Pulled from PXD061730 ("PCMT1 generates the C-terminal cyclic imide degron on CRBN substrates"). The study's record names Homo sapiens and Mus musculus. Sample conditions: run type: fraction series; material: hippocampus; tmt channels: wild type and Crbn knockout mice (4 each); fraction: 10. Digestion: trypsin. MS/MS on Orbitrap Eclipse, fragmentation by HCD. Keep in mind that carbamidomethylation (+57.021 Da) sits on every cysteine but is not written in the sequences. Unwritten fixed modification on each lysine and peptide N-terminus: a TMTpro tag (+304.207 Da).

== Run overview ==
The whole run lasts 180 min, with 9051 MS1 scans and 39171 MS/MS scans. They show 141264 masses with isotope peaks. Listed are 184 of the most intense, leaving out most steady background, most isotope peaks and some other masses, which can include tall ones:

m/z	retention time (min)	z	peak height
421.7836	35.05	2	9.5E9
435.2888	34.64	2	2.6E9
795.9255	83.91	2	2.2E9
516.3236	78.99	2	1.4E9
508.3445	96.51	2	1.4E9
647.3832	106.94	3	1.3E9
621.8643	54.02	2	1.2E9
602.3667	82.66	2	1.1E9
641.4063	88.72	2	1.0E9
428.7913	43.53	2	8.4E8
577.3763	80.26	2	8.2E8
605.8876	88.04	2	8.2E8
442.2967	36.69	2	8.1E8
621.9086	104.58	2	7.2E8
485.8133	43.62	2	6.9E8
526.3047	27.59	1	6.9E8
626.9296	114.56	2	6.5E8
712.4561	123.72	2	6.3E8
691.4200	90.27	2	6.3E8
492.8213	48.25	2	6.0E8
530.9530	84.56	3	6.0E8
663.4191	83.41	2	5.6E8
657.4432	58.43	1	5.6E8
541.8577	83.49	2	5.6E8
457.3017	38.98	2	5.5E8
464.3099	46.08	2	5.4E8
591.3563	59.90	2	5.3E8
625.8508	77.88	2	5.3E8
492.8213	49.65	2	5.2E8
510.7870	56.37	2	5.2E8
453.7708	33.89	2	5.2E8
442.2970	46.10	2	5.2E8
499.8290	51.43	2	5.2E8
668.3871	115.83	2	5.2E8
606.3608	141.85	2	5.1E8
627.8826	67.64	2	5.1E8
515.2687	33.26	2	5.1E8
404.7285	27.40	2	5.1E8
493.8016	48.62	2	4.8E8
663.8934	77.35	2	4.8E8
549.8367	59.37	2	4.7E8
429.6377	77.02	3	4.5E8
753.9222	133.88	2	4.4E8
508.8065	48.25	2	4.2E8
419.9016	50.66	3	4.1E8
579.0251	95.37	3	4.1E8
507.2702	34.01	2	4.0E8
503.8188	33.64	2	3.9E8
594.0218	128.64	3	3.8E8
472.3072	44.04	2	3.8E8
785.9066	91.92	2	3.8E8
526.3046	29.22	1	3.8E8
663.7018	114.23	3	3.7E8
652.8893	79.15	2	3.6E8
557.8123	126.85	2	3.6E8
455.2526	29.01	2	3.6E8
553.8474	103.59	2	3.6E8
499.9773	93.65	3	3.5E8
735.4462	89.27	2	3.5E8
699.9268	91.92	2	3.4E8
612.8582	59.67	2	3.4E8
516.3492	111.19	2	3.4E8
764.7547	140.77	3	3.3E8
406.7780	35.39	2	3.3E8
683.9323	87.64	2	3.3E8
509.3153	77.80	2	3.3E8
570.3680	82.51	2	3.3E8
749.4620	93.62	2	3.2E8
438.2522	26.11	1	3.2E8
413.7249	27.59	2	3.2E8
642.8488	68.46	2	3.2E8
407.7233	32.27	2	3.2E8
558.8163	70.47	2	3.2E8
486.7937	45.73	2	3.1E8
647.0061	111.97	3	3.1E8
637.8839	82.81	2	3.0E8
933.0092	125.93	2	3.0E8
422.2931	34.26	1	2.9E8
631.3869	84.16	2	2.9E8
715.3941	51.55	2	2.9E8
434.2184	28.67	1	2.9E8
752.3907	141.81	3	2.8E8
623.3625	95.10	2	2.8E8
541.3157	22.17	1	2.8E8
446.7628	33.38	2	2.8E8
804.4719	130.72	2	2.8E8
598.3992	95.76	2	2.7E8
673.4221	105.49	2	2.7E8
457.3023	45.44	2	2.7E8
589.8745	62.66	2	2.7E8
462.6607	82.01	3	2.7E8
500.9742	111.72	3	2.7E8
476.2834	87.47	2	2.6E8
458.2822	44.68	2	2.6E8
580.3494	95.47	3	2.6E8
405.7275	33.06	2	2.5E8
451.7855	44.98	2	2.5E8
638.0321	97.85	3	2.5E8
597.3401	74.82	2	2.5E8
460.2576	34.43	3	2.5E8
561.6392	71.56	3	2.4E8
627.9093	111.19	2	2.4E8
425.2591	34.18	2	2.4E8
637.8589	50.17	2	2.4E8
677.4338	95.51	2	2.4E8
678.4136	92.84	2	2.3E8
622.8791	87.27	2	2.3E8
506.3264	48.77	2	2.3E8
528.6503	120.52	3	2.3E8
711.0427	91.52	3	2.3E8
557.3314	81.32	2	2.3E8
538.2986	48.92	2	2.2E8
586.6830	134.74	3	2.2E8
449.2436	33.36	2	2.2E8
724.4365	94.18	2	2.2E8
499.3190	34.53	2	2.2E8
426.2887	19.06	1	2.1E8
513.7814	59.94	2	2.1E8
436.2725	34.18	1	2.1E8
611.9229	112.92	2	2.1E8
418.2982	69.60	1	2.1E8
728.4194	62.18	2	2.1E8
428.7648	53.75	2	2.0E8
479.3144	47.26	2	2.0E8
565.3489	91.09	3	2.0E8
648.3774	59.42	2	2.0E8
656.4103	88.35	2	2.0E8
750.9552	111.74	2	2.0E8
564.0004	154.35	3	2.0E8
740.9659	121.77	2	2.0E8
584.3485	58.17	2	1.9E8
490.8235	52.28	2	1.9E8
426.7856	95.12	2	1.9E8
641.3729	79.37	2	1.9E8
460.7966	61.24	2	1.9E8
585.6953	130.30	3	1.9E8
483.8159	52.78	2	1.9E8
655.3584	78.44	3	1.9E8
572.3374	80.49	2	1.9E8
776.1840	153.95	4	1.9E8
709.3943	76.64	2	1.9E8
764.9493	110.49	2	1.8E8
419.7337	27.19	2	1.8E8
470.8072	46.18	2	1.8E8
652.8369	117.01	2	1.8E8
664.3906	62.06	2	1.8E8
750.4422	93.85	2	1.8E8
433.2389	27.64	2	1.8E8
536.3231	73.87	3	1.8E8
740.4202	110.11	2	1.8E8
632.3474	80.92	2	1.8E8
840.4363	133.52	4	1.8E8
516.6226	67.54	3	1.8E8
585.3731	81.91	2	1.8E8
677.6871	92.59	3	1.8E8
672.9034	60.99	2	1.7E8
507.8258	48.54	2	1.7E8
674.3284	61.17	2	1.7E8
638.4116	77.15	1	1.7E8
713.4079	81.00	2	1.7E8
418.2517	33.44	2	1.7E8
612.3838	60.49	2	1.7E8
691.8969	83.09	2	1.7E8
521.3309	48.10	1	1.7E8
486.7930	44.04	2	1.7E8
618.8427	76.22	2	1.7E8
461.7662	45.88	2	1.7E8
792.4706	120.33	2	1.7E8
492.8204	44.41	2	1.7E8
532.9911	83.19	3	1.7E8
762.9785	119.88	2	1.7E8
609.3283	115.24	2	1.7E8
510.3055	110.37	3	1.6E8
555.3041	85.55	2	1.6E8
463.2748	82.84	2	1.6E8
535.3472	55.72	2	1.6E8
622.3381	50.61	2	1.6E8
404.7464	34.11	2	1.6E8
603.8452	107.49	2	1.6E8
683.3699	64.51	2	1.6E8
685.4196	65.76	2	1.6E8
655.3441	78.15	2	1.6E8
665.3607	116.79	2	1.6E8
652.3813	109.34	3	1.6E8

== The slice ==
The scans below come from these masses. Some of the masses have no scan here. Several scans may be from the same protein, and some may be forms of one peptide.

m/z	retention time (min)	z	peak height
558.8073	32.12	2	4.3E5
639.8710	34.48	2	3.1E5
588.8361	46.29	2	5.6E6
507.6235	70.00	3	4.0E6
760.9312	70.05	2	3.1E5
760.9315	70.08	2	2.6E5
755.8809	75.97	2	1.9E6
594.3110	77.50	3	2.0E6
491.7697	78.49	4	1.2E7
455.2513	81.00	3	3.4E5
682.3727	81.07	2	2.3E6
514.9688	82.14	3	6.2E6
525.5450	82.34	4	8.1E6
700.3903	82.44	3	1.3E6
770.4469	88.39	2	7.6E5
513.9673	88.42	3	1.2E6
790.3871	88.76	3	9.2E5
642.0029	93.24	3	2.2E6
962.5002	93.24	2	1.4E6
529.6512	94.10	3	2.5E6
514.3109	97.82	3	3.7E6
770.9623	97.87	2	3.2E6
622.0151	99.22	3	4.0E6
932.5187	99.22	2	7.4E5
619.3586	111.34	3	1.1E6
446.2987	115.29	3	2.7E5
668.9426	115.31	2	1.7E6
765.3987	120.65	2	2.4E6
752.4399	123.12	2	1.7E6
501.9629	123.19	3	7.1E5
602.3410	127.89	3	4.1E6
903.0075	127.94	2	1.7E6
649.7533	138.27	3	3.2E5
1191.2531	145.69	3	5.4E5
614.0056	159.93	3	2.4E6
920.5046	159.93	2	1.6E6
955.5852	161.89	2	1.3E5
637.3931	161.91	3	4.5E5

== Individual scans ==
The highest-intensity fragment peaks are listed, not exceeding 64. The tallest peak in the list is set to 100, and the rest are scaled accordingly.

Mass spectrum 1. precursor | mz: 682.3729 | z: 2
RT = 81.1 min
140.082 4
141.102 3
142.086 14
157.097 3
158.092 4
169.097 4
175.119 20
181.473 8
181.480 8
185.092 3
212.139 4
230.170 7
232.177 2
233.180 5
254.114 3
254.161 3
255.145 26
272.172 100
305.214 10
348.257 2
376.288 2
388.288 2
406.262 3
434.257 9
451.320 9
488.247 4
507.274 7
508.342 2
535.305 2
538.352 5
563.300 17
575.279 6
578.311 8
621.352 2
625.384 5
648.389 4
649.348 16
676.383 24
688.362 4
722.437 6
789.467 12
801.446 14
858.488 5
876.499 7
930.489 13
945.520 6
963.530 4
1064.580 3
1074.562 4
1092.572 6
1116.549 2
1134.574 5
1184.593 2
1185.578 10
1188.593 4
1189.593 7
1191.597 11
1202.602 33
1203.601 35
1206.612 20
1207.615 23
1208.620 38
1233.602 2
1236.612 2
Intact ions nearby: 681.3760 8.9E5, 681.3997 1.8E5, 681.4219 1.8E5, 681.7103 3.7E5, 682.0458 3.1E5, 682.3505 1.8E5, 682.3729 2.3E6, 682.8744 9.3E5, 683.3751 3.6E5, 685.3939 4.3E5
Interpretation: EELLSSEPR (almost certain)
Fragment matches:
175.119 y1
272.172 y2
488.247 y4
575.279 y5
688.362 y6
801.446 y7
930.489 y8
434.257 b1
563.300 b2
676.383 b3
789.467 b4
876.499 b5
963.530 b6
1092.572 b7
158.092 y1-NH3
254.161 y2-H2O
255.145 y2-NH3
858.488 b5-H2O
945.520 b6-H2O
1074.562 b7-H2O
406.262 a1
535.305 a2
648.389 a3
1064.580 a7
305.214 cleaved tag

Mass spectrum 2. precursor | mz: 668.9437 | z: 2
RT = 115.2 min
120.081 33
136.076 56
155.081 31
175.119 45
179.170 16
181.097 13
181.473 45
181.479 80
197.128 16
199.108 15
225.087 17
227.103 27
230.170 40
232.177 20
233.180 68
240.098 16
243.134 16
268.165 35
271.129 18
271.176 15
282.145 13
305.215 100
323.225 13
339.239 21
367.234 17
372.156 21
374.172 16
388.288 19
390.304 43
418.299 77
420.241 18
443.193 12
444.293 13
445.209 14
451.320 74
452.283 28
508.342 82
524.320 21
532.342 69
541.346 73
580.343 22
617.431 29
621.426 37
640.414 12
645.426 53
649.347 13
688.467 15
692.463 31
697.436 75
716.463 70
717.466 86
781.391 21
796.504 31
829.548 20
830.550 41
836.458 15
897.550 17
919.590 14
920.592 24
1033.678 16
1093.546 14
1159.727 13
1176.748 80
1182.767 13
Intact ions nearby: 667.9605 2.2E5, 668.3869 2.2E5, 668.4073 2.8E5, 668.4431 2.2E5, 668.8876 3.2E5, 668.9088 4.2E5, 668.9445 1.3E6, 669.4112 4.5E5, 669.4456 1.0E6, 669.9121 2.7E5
Interpretation: LNLAIGK (almost certain)
Fragment matches:
451.320 y1
508.342 y2
621.426 y3
692.463 y4
919.590 y6
418.299 b1
532.342 b2
645.426 b3
716.463 b4
829.548 b5
390.304 a1
617.431 a3
688.467 a4
305.215 cleaved tag

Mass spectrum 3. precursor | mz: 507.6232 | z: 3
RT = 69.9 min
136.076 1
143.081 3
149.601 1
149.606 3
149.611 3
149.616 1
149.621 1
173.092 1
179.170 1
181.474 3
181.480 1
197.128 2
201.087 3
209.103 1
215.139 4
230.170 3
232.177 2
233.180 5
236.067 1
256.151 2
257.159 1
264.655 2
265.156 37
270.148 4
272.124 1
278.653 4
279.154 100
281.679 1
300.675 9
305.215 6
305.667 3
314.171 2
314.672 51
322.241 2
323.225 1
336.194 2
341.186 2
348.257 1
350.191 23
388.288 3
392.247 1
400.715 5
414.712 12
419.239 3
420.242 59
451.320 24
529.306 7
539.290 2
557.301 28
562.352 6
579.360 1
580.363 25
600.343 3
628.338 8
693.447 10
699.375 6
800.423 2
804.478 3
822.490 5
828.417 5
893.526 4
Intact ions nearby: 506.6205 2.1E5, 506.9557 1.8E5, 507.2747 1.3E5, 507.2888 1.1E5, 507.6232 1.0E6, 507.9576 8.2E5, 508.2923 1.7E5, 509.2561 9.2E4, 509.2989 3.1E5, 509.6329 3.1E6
Interpretation: DHAAEIEK (almost certain)
Fragment matches:
451.320 y1
580.363 y2
693.447 y3
822.490 y4
893.526 y5
420.242 b1
557.301 b2
279.154 b2 2+
628.338 b3
314.672 b3 2+
699.375 b4
350.191 b4 2+
828.417 b5
414.712 b5 2+
562.352 y2-H2O
281.679 y2-H2O 2+
804.478 y4-H2O
539.290 b2-H2O
270.148 b2-H2O 2+
305.667 b3-H2O 2+
341.186 b4-H2O 2+
392.247 a1
529.306 a2
600.343 a3
800.423 a5
143.081 int(AA)
173.092 int(AE-CO)
201.087 int(AE)
209.103 int(HA)
272.124 int(AAE)
314.171 int(AEI)
305.215 cleaved tag

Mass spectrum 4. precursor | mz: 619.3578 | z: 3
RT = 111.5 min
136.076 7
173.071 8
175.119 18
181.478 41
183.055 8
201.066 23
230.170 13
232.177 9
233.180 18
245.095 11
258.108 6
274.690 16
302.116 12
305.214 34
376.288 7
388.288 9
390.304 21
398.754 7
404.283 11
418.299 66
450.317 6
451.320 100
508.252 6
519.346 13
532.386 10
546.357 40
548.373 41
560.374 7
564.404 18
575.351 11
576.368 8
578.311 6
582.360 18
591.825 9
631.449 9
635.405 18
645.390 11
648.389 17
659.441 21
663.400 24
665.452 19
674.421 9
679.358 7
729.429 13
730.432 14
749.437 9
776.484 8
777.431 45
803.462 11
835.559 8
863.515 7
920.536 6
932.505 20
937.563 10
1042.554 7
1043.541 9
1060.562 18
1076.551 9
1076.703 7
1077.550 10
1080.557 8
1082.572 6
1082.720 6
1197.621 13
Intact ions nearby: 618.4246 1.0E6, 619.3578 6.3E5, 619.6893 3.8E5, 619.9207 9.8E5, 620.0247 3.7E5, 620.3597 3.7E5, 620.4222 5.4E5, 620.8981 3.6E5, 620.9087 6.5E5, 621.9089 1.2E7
Interpretation: IQIHQEEVLSSLR (almost certain)
Fragment matches:
175.119 y1
575.351 y5
674.421 y6
803.462 y7
932.505 y8
1060.562 y9
1197.621 y10
418.299 b1
546.357 b2
659.441 b3
398.754 b4 2+
591.825 b7 2+
1042.554 y9-H2O
1043.541 y9-NH3
390.304 a1
631.449 a3
508.252 int(IHQE)
305.214 cleaved tag

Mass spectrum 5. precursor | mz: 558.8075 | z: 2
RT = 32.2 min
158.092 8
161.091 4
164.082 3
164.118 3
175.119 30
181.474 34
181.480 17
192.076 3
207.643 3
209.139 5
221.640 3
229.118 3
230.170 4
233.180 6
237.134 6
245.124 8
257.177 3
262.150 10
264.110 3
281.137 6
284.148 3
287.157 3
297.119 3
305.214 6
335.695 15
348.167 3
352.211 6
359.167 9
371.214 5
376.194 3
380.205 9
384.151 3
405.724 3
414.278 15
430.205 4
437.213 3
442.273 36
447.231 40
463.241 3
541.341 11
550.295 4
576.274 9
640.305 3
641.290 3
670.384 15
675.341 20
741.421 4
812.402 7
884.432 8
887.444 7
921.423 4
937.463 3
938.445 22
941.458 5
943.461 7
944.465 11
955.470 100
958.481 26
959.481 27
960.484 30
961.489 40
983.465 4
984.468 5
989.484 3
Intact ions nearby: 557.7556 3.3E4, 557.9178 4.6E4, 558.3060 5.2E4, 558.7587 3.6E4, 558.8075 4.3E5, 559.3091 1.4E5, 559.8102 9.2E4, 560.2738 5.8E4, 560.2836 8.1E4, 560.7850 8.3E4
Interpretation: HVEANSR (almost certain)
Fragment matches:
175.119 y1
262.150 y2
376.194 y3
447.231 y4
576.274 y5
675.341 y6
442.273 b1
541.341 b2
670.384 b3
741.421 b4
371.214 b4 2+
158.092 y1-NH3
245.124 y2-NH3
359.167 y3-NH3
430.205 y4-NH3
463.241 b6-NH3 2+
414.278 a1
550.295 precursor-NH3 2+
305.214 cleaved tag

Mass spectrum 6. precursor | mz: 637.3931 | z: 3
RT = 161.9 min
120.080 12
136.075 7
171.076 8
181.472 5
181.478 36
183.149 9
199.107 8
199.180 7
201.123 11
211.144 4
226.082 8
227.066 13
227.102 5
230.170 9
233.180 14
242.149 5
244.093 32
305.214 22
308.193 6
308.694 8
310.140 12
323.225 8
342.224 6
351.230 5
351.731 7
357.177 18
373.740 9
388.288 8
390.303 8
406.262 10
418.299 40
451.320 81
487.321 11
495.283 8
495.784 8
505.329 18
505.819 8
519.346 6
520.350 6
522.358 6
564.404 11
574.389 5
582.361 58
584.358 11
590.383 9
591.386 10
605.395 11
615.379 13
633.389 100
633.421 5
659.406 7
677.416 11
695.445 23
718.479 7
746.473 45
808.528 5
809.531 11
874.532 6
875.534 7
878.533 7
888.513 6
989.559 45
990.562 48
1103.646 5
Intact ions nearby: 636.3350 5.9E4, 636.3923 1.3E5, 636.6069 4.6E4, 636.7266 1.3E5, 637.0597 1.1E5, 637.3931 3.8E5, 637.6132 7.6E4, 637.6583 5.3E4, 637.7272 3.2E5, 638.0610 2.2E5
Interpretation: LSQIQDILLMK (almost certain)
Fragment matches:
451.320 y1
582.361 y2
695.445 y3
808.528 y4
418.299 b1
505.329 b2
633.389 b3
746.473 b4
874.532 b5
989.559 b6
487.321 b2-H2O
615.379 b3-H2O
390.303 a1
605.395 a3
718.479 a4
242.149 int(QI)
244.093 int(QD)
357.177 int(IQD)
305.214 cleaved tag
990.562 b6 isotope

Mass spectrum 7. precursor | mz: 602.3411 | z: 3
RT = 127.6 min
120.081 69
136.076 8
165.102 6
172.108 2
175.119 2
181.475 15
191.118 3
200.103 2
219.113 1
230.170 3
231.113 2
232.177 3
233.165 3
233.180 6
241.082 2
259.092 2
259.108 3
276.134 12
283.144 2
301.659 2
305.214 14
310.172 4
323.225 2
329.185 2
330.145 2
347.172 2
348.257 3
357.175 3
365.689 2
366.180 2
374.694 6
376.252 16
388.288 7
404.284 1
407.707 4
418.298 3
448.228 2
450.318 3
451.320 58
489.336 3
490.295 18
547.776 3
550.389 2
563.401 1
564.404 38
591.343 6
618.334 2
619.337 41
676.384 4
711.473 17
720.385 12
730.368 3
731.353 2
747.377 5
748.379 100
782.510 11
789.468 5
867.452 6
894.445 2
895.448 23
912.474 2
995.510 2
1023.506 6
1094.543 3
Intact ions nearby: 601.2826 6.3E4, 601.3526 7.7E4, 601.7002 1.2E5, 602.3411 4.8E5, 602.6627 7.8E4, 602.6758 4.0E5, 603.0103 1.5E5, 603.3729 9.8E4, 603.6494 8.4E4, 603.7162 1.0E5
Interpretation: ANEEFQAFLK (almost certain)
Fragment matches:
451.320 y1
564.404 y2
711.473 y3
782.510 y4
376.252 b1
490.295 b2
619.337 b3
748.379 b4
895.448 b5
1023.506 b6
1094.543 b7
730.368 b4-H2O
731.353 b4-NH3
348.257 a1
591.343 a3
720.385 a4
867.452 a5
995.510 a6
172.108 int(QA-CO)
191.118 int(AF-CO)
200.103 int(QA)
219.113 int(AF)
241.082 int(EE-H2O)
259.092 int(EE)
276.134 int(FQ)
347.172 int(FQA)
120.081 immonium F
305.214 cleaved tag

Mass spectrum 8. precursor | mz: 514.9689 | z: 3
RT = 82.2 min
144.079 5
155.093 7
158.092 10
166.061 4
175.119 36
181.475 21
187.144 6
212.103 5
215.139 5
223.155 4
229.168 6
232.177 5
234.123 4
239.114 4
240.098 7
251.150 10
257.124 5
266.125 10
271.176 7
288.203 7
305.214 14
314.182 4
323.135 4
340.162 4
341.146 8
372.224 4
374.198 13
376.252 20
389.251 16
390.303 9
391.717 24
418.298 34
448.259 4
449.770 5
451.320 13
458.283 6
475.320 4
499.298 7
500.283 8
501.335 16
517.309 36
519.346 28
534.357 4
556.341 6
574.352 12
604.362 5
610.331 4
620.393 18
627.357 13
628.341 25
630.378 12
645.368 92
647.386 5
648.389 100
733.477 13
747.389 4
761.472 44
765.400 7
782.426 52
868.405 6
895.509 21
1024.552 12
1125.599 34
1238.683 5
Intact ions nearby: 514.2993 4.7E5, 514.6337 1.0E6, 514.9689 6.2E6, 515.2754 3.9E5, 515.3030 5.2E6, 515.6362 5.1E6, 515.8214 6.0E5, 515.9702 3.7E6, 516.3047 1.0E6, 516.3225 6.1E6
Interpretation: LTELHQQTIR (almost certain)
Fragment matches:
175.119 y1
288.203 y2
389.251 y3
517.309 y4
645.368 y5
782.426 y6
391.717 y6 2+
895.509 y7
448.259 y7 2+
1024.552 y8
1125.599 y9
418.298 b1
519.346 b2
648.389 b3
761.472 b4
449.770 b5 2+
158.092 y1-NH3
271.176 y2-NH3
372.224 y3-NH3
499.298 y4-H2O
500.283 y4-NH3
627.357 y5-H2O
314.182 y5-H2O 2+
765.400 y6-NH3
501.335 b2-H2O
630.378 b3-H2O
390.303 a1
620.393 a3
733.477 a4
187.144 int(TI-CO)
215.139 int(TI)
223.155 int(LH-CO)
251.150 int(LH)
257.124 int(QQ)
266.125 int(HQ)
305.214 cleaved tag

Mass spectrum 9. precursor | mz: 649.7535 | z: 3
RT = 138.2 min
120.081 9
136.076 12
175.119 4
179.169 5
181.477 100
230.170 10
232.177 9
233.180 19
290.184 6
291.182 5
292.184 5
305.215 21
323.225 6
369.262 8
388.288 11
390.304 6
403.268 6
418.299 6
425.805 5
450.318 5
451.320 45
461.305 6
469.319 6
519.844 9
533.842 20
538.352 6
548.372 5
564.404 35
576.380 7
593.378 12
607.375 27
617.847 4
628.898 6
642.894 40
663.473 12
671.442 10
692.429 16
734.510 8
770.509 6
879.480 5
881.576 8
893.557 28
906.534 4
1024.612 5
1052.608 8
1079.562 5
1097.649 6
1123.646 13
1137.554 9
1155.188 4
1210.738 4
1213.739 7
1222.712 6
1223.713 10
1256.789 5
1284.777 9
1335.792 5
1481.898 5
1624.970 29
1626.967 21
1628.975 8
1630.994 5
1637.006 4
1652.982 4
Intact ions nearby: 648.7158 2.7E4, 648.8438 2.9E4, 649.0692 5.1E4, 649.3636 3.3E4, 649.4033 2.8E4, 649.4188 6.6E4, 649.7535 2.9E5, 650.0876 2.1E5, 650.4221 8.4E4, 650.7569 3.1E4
Interpretation: KLSEFAVLK (almost certain)
Fragment matches:
451.320 y1
564.404 y2
663.473 y3
734.510 y4
881.576 y5
1097.649 y7
1210.738 y8
369.262 b1 2+
425.805 b2 2+
469.319 b3 2+
533.842 b4 2+
1213.739 b5
607.375 b5 2+
1284.777 b6
642.894 b6 2+
692.429 b7 2+
1256.789 a6
120.081 immonium F
305.215 cleaved tag

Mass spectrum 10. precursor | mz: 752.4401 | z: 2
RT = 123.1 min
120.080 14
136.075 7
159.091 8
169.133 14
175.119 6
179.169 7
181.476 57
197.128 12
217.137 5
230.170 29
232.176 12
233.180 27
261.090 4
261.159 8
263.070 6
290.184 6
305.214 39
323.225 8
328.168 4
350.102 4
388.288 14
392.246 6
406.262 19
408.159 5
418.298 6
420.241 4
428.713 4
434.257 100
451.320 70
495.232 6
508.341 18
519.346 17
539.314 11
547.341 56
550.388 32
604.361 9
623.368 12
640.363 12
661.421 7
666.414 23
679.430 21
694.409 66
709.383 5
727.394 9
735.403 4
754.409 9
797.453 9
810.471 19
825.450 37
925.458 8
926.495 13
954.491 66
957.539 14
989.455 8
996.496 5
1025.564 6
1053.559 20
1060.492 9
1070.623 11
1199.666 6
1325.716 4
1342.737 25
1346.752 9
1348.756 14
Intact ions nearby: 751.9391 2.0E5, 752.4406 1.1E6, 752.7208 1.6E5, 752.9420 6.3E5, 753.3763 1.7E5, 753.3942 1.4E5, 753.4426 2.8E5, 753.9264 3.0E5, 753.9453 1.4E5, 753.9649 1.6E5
Interpretation: ELFMEVK (almost certain)
Fragment matches:
451.320 y1
550.388 y2
679.430 y3
810.471 y4
957.539 y5
1070.623 y6
434.257 b1
547.341 b2
694.409 b3
825.450 b4
954.491 b5
1053.559 b6
661.421 y3-H2O
406.262 a1
519.346 a2
666.414 a3
797.453 a4
926.495 a5
1025.564 a6
261.090 int(ME)
261.159 int(LF)
408.159 int(FME)
120.080 immonium F
305.214 cleaved tag

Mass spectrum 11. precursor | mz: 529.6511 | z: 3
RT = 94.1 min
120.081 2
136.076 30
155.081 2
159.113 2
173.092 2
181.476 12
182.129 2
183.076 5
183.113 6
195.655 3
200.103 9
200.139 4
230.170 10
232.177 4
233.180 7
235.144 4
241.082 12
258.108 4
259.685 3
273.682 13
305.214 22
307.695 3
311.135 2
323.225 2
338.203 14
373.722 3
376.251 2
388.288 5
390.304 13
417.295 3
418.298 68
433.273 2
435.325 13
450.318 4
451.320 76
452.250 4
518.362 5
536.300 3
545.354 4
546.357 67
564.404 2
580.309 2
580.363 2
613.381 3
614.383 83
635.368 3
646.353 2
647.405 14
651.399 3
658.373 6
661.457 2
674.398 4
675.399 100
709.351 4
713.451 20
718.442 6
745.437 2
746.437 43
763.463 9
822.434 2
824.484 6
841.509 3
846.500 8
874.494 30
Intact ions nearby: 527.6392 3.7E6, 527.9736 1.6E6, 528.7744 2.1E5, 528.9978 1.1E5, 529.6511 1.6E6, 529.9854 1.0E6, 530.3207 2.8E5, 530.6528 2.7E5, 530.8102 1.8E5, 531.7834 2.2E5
Interpretation: LQEAQVYK (almost certain)
Fragment matches:
451.320 y1
614.383 y2
307.695 y2 2+
713.451 y3
841.509 y4
418.298 b1
546.357 b2
675.399 b3
746.437 b4
874.494 b5
824.484 y4-NH3
658.373 b3-NH3
390.304 a1
518.362 a2
647.405 a3
718.442 a4
846.500 a5
200.103 int(AQ)
258.108 int(QE)
136.076 immonium Y
305.214 cleaved tag

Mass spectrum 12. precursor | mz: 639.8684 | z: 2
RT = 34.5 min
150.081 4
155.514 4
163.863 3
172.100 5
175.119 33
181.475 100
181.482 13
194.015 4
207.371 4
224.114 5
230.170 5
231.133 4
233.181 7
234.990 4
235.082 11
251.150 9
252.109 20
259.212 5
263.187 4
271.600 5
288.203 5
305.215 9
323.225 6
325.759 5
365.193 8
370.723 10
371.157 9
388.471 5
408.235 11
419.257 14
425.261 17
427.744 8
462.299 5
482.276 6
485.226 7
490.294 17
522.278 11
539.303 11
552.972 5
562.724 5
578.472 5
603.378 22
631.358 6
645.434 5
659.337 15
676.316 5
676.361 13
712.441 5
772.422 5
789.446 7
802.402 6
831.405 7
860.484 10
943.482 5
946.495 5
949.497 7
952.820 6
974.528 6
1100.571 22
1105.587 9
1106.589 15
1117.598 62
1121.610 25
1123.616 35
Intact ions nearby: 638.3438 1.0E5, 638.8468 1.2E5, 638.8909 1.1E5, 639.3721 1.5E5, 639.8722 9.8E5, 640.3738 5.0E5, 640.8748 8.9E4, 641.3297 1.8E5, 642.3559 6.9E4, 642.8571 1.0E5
Interpretation: NAIHNHIR (almost certain)
Fragment matches:
175.119 y1
288.203 y2
425.261 y3
539.303 y4
676.361 y5
789.446 y6
860.484 y7
419.257 b1
490.294 b2
603.378 b3
370.723 b4 2+
427.744 b5 2+
408.235 y3-NH3
522.278 y4-NH3
659.337 y5-NH3
772.422 y6-NH3
462.299 a2
631.358 precursor-NH3 2+
365.193 int(IHN)
305.215 cleaved tag

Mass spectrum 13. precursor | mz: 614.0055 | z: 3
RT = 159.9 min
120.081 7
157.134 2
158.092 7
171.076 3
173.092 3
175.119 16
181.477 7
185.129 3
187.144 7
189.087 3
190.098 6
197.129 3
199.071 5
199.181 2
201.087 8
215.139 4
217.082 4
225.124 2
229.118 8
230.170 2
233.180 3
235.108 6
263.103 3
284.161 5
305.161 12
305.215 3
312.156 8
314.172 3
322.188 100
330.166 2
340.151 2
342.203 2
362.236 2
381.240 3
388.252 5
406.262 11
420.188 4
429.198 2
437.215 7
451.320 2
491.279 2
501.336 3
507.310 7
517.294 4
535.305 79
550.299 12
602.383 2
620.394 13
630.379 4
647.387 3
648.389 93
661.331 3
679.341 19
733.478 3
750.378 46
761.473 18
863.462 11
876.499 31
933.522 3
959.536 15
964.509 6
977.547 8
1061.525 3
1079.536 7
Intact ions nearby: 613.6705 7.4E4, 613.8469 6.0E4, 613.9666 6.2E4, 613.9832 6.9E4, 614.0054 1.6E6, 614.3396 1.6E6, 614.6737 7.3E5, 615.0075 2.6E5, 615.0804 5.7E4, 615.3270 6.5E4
Interpretation: TELLDTLAEIDFR (almost certain)
Fragment matches:
175.119 y1
322.188 y2
437.215 y3
550.299 y4
679.341 y5
750.378 y6
863.462 y7
964.509 y8
1079.536 y9
406.262 b1
535.305 b2
648.389 b3
761.473 b4
876.499 b5
977.547 b6
158.092 y1-NH3
305.161 y2-NH3
420.188 y3-NH3
661.331 y5-H2O
1061.525 y9-H2O
517.294 b2-H2O
630.379 b3-H2O
959.536 b6-H2O
507.310 a2
620.394 a3
733.478 a4
157.134 int(LA-CO)
173.092 int(AE-CO)
185.129 int(LA)
187.144 int(TL-CO)
189.087 int(DT-CO)
197.129 int(TL-H2O)
199.071 int(DT-H2O)
201.087 int(AE)
215.139 int(TL)
217.082 int(DT)
229.118 int(LD)
235.108 int(DF-CO)
263.103 int(DF)
312.156 int(LDT-H2O)
314.172 int(LAE)
330.166 int(LDT)
342.203 int(LLD)
429.198 int(AEID)
120.081 immonium F
305.215 cleaved tag

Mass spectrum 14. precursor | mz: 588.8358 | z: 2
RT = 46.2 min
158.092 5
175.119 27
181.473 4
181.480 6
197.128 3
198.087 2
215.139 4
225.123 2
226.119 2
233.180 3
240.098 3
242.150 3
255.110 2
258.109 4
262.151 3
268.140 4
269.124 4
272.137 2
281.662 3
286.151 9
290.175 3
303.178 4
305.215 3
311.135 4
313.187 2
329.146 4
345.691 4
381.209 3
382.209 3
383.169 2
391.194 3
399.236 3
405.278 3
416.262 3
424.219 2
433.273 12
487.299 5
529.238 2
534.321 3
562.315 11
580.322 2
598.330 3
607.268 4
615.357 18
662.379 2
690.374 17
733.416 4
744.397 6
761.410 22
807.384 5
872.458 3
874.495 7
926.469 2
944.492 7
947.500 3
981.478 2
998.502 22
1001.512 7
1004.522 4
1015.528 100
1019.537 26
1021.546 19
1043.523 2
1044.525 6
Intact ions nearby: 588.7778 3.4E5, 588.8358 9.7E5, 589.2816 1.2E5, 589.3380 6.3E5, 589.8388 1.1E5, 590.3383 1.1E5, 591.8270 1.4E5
Interpretation: QEQALQR (almost certain)
Fragment matches:
175.119 y1
303.178 y2
416.262 y3
487.299 y4
615.357 y5
744.397 y6
433.273 b1
562.315 b2
690.374 b3
761.410 b4
874.495 b5
158.092 y1-NH3
286.151 y2-NH3
399.236 y3-NH3
598.330 y5-NH3
405.278 a1
534.321 a2
662.379 a3
733.416 a4
580.322 precursor-NH3 2+
311.135 int(EQA-H2O)
313.187 int(QAL)
329.146 int(EQA)
305.215 cleaved tag

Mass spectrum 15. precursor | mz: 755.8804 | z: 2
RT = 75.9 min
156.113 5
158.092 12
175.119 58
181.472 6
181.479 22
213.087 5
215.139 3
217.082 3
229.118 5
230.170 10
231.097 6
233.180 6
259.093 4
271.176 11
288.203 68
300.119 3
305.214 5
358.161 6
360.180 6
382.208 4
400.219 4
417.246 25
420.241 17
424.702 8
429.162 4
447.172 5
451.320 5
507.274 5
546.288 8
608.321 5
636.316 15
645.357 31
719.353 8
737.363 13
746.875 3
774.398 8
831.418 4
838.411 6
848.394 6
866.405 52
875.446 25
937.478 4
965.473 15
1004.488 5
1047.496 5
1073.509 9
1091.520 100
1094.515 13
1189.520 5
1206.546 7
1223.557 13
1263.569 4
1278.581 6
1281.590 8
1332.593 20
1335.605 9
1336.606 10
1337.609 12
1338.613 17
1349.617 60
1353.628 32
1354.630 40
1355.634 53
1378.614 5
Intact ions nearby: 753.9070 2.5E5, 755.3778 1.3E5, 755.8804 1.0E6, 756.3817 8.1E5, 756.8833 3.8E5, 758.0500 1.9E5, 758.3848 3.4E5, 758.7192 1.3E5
Interpretation: DSETEVEELR (almost certain)
Fragment matches:
175.119 y1
288.203 y2
417.246 y3
546.288 y4
645.357 y5
774.398 y6
875.446 y7
1004.488 y8
1091.520 y9
420.241 b1
507.274 b2
636.316 b3
737.363 b4
866.405 b5
965.473 b6
1094.515 b7
1223.557 b8
158.092 y1-NH3
271.176 y2-NH3
400.219 y3-NH3
1073.509 y9-H2O
719.353 b4-H2O
848.394 b5-H2O
608.321 a3
838.411 a5
937.478 a6
746.875 precursor-H2O 2+
213.087 int(ET-H2O)
217.082 int(SE)
229.118 int(EV)
231.097 int(ET)
259.093 int(EE)
358.161 int(EVE)
447.172 int(SETE)
305.214 cleaved tag

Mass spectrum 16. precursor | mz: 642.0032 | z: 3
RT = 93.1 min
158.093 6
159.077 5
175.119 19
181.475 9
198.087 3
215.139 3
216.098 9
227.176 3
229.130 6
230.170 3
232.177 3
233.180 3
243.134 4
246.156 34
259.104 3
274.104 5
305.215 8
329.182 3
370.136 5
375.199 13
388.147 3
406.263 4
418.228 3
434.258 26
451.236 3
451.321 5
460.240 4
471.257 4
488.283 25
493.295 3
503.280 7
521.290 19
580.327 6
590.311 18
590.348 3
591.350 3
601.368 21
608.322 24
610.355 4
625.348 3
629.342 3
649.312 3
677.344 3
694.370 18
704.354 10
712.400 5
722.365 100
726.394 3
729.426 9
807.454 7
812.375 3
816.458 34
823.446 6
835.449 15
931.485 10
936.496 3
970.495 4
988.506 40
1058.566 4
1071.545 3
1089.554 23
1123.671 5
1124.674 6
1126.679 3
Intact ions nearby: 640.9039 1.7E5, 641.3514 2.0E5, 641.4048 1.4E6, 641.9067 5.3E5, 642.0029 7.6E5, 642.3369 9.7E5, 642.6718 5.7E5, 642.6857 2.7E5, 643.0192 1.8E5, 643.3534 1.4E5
Interpretation: ESSNLTGDSQILEAR (almost certain)
Fragment matches:
175.119 y1
246.156 y2
375.199 y3
488.283 y4
601.368 y5
729.426 y6
816.458 y7
931.485 y8
988.506 y9
1089.554 y10
434.258 b1
521.290 b2
608.322 b3
722.365 b4
835.449 b5
936.496 b6
158.093 y1-NH3
229.130 y2-NH3
471.257 y4-NH3
712.400 y6-NH3
970.495 y9-H2O
1071.545 y10-H2O
503.280 b2-H2O
590.311 b3-H2O
704.354 b4-H2O
406.263 a1
493.295 a2
580.327 a3
694.370 a4
807.454 a5
159.077 int(TG)
198.087 int(SQ-H2O)
215.139 int(LT)
216.098 int(SQ)
227.176 int(IL)
243.134 int(LE)
274.104 int(TGD)
329.182 int(NLT)
388.147 int(GDSQ)
305.215 cleaved tag

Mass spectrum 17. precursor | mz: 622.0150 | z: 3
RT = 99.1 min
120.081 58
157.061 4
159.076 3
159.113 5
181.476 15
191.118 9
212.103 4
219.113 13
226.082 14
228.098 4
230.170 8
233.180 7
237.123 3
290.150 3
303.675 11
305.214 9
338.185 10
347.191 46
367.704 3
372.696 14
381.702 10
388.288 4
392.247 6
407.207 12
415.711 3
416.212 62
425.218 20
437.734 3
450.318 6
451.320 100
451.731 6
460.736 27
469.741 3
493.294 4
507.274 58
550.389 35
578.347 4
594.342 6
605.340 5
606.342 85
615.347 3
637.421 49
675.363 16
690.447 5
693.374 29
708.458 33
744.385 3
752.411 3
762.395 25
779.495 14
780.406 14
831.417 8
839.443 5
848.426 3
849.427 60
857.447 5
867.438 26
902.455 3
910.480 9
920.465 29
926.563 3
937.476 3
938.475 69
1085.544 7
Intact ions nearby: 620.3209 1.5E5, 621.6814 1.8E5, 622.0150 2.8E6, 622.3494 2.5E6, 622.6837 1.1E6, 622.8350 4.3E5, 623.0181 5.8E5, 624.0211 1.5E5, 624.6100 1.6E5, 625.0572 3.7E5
Interpretation: SDVSSSAFAASVK (almost certain)
Fragment matches:
451.320 y1
550.389 y2
637.421 y3
708.458 y4
779.495 y5
926.563 y6
392.247 b1
507.274 b2
606.342 b3
693.374 b4
780.406 b5
867.438 b6
938.475 b7
1085.544 b8
690.447 y4-H2O
675.363 b4-H2O
762.395 b5-H2O
849.427 b6-H2O
920.465 b7-H2O
578.347 a3
752.411 a5
839.443 a6
910.480 a7
159.076 int(SA)
191.118 int(AF-CO)
219.113 int(AF)
290.150 int(AFA)
120.081 immonium F
305.214 cleaved tag

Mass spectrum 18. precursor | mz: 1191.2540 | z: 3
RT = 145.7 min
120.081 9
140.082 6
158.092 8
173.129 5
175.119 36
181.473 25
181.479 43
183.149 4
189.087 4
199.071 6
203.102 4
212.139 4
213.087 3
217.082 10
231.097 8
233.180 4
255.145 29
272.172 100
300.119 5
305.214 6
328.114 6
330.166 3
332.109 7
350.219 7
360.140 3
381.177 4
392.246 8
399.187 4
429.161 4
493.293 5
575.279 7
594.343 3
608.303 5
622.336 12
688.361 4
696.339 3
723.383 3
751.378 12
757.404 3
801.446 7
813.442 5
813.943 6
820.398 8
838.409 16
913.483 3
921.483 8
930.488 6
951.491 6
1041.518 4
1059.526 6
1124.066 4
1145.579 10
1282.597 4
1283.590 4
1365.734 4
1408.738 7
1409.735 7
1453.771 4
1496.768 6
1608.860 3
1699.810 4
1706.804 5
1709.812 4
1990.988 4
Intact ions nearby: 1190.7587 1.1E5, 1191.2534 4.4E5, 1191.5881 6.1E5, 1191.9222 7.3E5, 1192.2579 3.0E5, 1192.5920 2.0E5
Relative to scan 1, the neutral mass is about 2208.01 Da heavier. Recurring here: that scan's y1, y2, y5, y6, y7 and y8.
Interpretation: STEESLSEDAFTESELSPIREELLSSEPR (almost certain)
Fragment matches:
175.119 y1
272.172 y2
575.279 y5
688.361 y6
801.446 y7
930.488 y8
1059.526 y9
813.442 y14 2+
921.483 y16 2+
1145.579 y20 2+
392.246 b1
493.293 b2
622.336 b3
751.378 b4
838.409 b5
951.491 b6
1282.597 b9
158.092 y1-NH3
255.145 y2-NH3
1041.518 y9-H2O
1408.738 y12-NH3
1608.860 y14-NH3
820.398 b5-H2O
594.343 a3
723.383 a4
189.087 int(ES-CO)
199.071 int(ES-H2O)
203.102 int(TE-CO)
213.087 int(TE-H2O)
217.082 int(ES)
231.097 int(TE)
330.166 int(ESL)
332.109 int(SED)
360.140 int(TEE)
120.081 immonium F
305.214 cleaved tag
813.943 y14 2+ isotope
1283.590 b9 isotope
1409.735 y12-NH3 isotope

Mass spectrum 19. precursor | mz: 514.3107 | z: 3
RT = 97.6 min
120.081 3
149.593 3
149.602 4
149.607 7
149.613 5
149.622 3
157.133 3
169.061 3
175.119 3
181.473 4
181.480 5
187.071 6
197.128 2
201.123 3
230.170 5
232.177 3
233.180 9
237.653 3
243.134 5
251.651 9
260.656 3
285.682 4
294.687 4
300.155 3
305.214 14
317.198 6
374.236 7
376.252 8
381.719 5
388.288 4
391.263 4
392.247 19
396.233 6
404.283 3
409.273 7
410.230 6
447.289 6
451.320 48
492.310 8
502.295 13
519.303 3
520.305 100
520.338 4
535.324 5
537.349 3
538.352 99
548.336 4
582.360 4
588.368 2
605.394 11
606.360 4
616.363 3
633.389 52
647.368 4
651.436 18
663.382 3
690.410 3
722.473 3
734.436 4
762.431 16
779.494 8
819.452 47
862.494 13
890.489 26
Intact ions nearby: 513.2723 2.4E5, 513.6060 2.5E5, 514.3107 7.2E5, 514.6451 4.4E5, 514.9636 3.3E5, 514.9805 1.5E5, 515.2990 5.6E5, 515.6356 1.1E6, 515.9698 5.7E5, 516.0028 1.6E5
Interpretation: SQLEGALSK (almost certain)
Fragment matches:
451.320 y1
538.352 y2
651.436 y3
722.473 y4
779.494 y5
392.247 b1
520.305 b2
633.389 b3
762.431 b4
819.452 b5
890.489 b6
520.338 y2-H2O
502.295 b2-H2O
616.363 b3-NH3
492.310 a2
605.394 a3
734.436 a4
862.494 a6
169.061 int(EG-H2O)
187.071 int(EG)
201.123 int(LS)
243.134 int(LE)
300.155 int(LEG)
305.214 cleaved tag

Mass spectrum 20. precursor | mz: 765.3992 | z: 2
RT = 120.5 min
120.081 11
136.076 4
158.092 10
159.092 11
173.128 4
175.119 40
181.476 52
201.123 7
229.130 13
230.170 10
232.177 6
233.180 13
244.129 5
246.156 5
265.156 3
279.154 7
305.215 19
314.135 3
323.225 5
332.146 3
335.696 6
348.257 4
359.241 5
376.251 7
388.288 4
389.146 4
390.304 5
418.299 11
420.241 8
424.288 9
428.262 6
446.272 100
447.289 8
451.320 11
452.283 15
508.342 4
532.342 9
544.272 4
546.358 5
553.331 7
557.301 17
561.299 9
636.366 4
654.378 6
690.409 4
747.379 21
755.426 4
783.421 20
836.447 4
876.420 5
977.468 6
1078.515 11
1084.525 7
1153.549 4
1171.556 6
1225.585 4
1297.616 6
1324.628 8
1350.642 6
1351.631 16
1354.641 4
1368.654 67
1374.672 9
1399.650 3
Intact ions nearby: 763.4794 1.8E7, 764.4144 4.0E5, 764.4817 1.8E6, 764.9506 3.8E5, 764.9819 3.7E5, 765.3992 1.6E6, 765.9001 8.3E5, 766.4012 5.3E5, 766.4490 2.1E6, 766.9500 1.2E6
Interpretation: FTTEWDSLAR (almost certain)
Fragment matches:
175.119 y1
246.156 y2
359.241 y3
446.272 y4
561.299 y5
747.379 y6
876.420 y7
977.468 y8
1078.515 y9
452.283 b1
553.331 b2
654.378 b3
783.421 b4
1084.525 b6
1171.556 b7
158.092 y1-NH3
229.130 y2-NH3
428.262 y4-H2O
544.272 y5-NH3
636.366 b3-H2O
1153.549 b7-H2O
424.288 a1
755.426 a4
173.128 int(SL-CO)
201.123 int(SL)
314.135 int(TTE-H2O)
332.146 int(TTE)
389.146 int(WDS)
120.081 immonium F
159.092 immonium W
305.215 cleaved tag

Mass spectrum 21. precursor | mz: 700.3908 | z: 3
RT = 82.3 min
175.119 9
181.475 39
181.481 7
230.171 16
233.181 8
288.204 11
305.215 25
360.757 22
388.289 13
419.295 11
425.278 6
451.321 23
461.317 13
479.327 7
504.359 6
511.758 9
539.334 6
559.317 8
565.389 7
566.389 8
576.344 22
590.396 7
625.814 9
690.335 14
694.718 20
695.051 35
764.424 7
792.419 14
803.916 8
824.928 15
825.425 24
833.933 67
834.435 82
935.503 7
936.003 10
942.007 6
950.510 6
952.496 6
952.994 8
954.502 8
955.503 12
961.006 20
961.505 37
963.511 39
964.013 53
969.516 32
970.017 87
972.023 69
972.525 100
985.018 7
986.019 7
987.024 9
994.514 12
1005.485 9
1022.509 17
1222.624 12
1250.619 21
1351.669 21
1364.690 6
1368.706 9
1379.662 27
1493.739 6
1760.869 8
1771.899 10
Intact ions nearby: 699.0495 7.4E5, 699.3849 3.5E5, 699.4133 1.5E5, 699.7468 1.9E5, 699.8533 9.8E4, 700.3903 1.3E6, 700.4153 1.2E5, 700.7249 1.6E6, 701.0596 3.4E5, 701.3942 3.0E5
Interpretation: RDSETEVEELRK (almost certain)
Fragment matches:
451.321 y1
360.757 y3 2+
425.278 y4 2+
539.334 y6 2+
461.317 b1
576.344 b2
792.419 b4
1022.509 b6
511.758 b6 2+
1250.619 b8
625.814 b8 2+
1379.662 b9
690.335 b9 2+
824.928 b11 2+
590.396 y2-NH3
559.317 b2-NH3
1005.485 b6-NH3
764.424 a4
994.514 a6
1222.624 a8
1351.669 a9
694.718 precursor-NH3 3+
305.215 cleaved tag
695.051 precursor-NH3 3+ isotope
825.425 b11 2+ isotope

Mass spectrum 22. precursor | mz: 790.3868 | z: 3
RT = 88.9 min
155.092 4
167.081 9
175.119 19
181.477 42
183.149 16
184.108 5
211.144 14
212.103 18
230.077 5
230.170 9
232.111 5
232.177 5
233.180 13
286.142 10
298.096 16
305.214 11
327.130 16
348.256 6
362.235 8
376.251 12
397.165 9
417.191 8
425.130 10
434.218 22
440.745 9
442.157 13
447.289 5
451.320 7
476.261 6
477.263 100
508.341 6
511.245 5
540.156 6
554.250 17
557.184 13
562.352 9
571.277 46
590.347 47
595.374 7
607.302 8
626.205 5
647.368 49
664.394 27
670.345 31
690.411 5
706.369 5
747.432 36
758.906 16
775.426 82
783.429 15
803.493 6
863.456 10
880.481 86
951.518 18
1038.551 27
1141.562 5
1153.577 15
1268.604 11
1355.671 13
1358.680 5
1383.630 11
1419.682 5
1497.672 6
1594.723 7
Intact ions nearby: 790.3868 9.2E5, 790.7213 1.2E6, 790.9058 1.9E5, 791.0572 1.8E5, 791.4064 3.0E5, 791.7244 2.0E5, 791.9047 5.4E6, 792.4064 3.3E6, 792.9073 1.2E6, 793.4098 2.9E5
Interpretation: GDIGQPNDDDSAPLVHCVR (almost certain)
Fragment matches:
175.119 y1
434.218 y3
571.277 y4
286.142 y4 2+
670.345 y5
783.429 y6
880.481 y7
440.745 y7 2+
951.518 y8
476.261 y8 2+
1038.551 y9
1153.577 y10
1268.604 y11
1383.630 y12
1497.672 y13
1594.723 y14
362.235 b1
477.263 b2
590.347 b3
647.368 b4
775.426 b5
417.191 y3-NH3
554.250 y4-NH3
863.456 y7-NH3
562.352 a3
747.432 a5
183.149 int(PL-CO)
184.108 int(PN-CO)
211.144 int(PL)
212.103 int(PN)
230.077 int(ND)
298.096 int(HC)
327.130 int(PND)
397.165 int(VHC)
442.157 int(PNDD)
557.184 int(PNDDD)
607.302 int(PLVHC)
706.369 int(PLVHCV)
305.214 cleaved tag

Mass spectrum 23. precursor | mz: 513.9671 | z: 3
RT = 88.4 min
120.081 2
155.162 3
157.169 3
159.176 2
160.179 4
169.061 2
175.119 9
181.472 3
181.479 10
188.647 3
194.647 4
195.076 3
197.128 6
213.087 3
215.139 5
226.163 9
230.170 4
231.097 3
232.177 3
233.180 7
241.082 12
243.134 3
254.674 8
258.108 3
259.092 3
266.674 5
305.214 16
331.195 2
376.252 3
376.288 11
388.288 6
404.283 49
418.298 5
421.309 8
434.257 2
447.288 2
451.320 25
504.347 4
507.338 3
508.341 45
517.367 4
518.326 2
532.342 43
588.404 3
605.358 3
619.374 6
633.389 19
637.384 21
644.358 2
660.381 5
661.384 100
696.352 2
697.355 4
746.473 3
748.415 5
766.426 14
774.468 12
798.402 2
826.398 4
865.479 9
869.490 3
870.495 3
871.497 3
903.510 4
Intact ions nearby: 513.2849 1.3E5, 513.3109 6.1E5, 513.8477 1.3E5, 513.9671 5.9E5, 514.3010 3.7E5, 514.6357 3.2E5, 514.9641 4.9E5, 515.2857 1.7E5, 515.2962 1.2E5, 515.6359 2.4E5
Interpretation: VQEIEEGK (almost certain)
Fragment matches:
451.320 y1
226.163 y1 2+
508.341 y2
254.674 y2 2+
637.384 y3
766.426 y4
404.283 b1
532.342 b2
661.384 b3
774.468 b4
903.510 b5
619.374 y3-H2O
748.415 y4-H2O
644.358 b3-NH3
376.288 a1
504.347 a2
633.389 a3
746.473 a4
215.139 int(EI-CO)
231.097 int(EE-CO)
241.082 int(EE-H2O)
243.134 int(EI)
258.108 int(QE)
259.092 int(EE)
305.214 cleaved tag

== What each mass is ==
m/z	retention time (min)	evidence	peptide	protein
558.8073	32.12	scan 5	HVEANSR	Syne1
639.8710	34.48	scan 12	NAIHNHIR	Htt
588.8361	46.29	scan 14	QEQALQR	Syne1
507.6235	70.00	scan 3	DHAAEIEK	Syne1
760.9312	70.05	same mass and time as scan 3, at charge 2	DHAAEIEK	Syne1
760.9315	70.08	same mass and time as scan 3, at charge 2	DHAAEIEK	Syne1
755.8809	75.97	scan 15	DSETEVEELR	Oxr1
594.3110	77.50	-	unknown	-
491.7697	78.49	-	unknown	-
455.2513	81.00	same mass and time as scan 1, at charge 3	EELLSSEPR	Oxr1
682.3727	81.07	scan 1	EELLSSEPR	Oxr1
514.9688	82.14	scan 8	LTELHQQTIR	Syne1
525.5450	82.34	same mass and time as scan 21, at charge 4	RDSETEVEELRK	Oxr1
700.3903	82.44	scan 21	RDSETEVEELRK	Oxr1
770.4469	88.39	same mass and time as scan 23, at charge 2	VQEIEEGK	Syne1
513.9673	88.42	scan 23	VQEIEEGK	Syne1
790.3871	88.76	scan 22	GDIGQPNDDDSAPLVHCVR	Htt
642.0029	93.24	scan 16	ESSNLTGDSQILEAR	Syne1
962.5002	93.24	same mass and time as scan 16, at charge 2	ESSNLTGDSQILEAR	Syne1
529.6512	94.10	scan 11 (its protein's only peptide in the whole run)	LQEAQVYK	Ttc9c (rests on one peptide)
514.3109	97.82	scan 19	SQLEGALSK	Syne1
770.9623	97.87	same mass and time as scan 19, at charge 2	SQLEGALSK	Syne1
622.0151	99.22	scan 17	SDVSSSAFAASVK	Htt
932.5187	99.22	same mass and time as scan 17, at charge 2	SDVSSSAFAASVK	Htt
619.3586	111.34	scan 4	IQIHQEEVLSSLR	Syne1
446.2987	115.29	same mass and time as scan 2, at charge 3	LNLAIGK	Syne1
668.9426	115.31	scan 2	LNLAIGK	Syne1
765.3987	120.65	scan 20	FTTEWDSLAR	Syne1
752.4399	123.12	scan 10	ELFMEVK	Syne1
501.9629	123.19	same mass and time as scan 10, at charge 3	ELFMEVK	Syne1
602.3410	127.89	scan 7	ANEEFQAFLK	Syne1
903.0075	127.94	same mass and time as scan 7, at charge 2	ANEEFQAFLK	Syne1
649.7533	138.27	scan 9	KLSEFAVLK	Syne1
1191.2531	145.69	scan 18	STEESLSEDAFTESELSPIREELLSSEPR	Oxr1
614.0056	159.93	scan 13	TELLDTLAEIDFR	Htt
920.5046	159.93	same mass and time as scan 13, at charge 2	TELLDTLAEIDFR	Htt
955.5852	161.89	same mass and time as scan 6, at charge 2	LSQIQDILLMK	Syne1
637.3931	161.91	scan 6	LSQIQDILLMK	Syne1

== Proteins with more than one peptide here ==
- Scans 1, 15, 18 and 21: 4 peptides of Oxidation resistance protein 1 (Oxr1, Q4KMM3). These scans cover residues 330-358 and 486-497 of its 866 residues.
- Scans 2, 3, 4, 5, 6, 7, 8, 9, 10, 14, 16, 19, 20 and 23: 14 peptides of Nesprin-1 (Syne1, Q6ZWR6). These scans cover residues 692-698, 921-927, 1806-1813, 2429-2443, 2490-2499, 2662-2672, 2679-2685, 3380-3388, 4254-4263, 4925-4937, 5121-5129, 5415-5422, 5502-5511 and 6090-6096 of its 8799 residues.
- Scans 12, 13, 17 and 22: 4 peptides of Huntingtin (Htt, P42859). These scans cover residues 438-450, 648-666, 846-858 and 1396-1403 of its 3119 residues.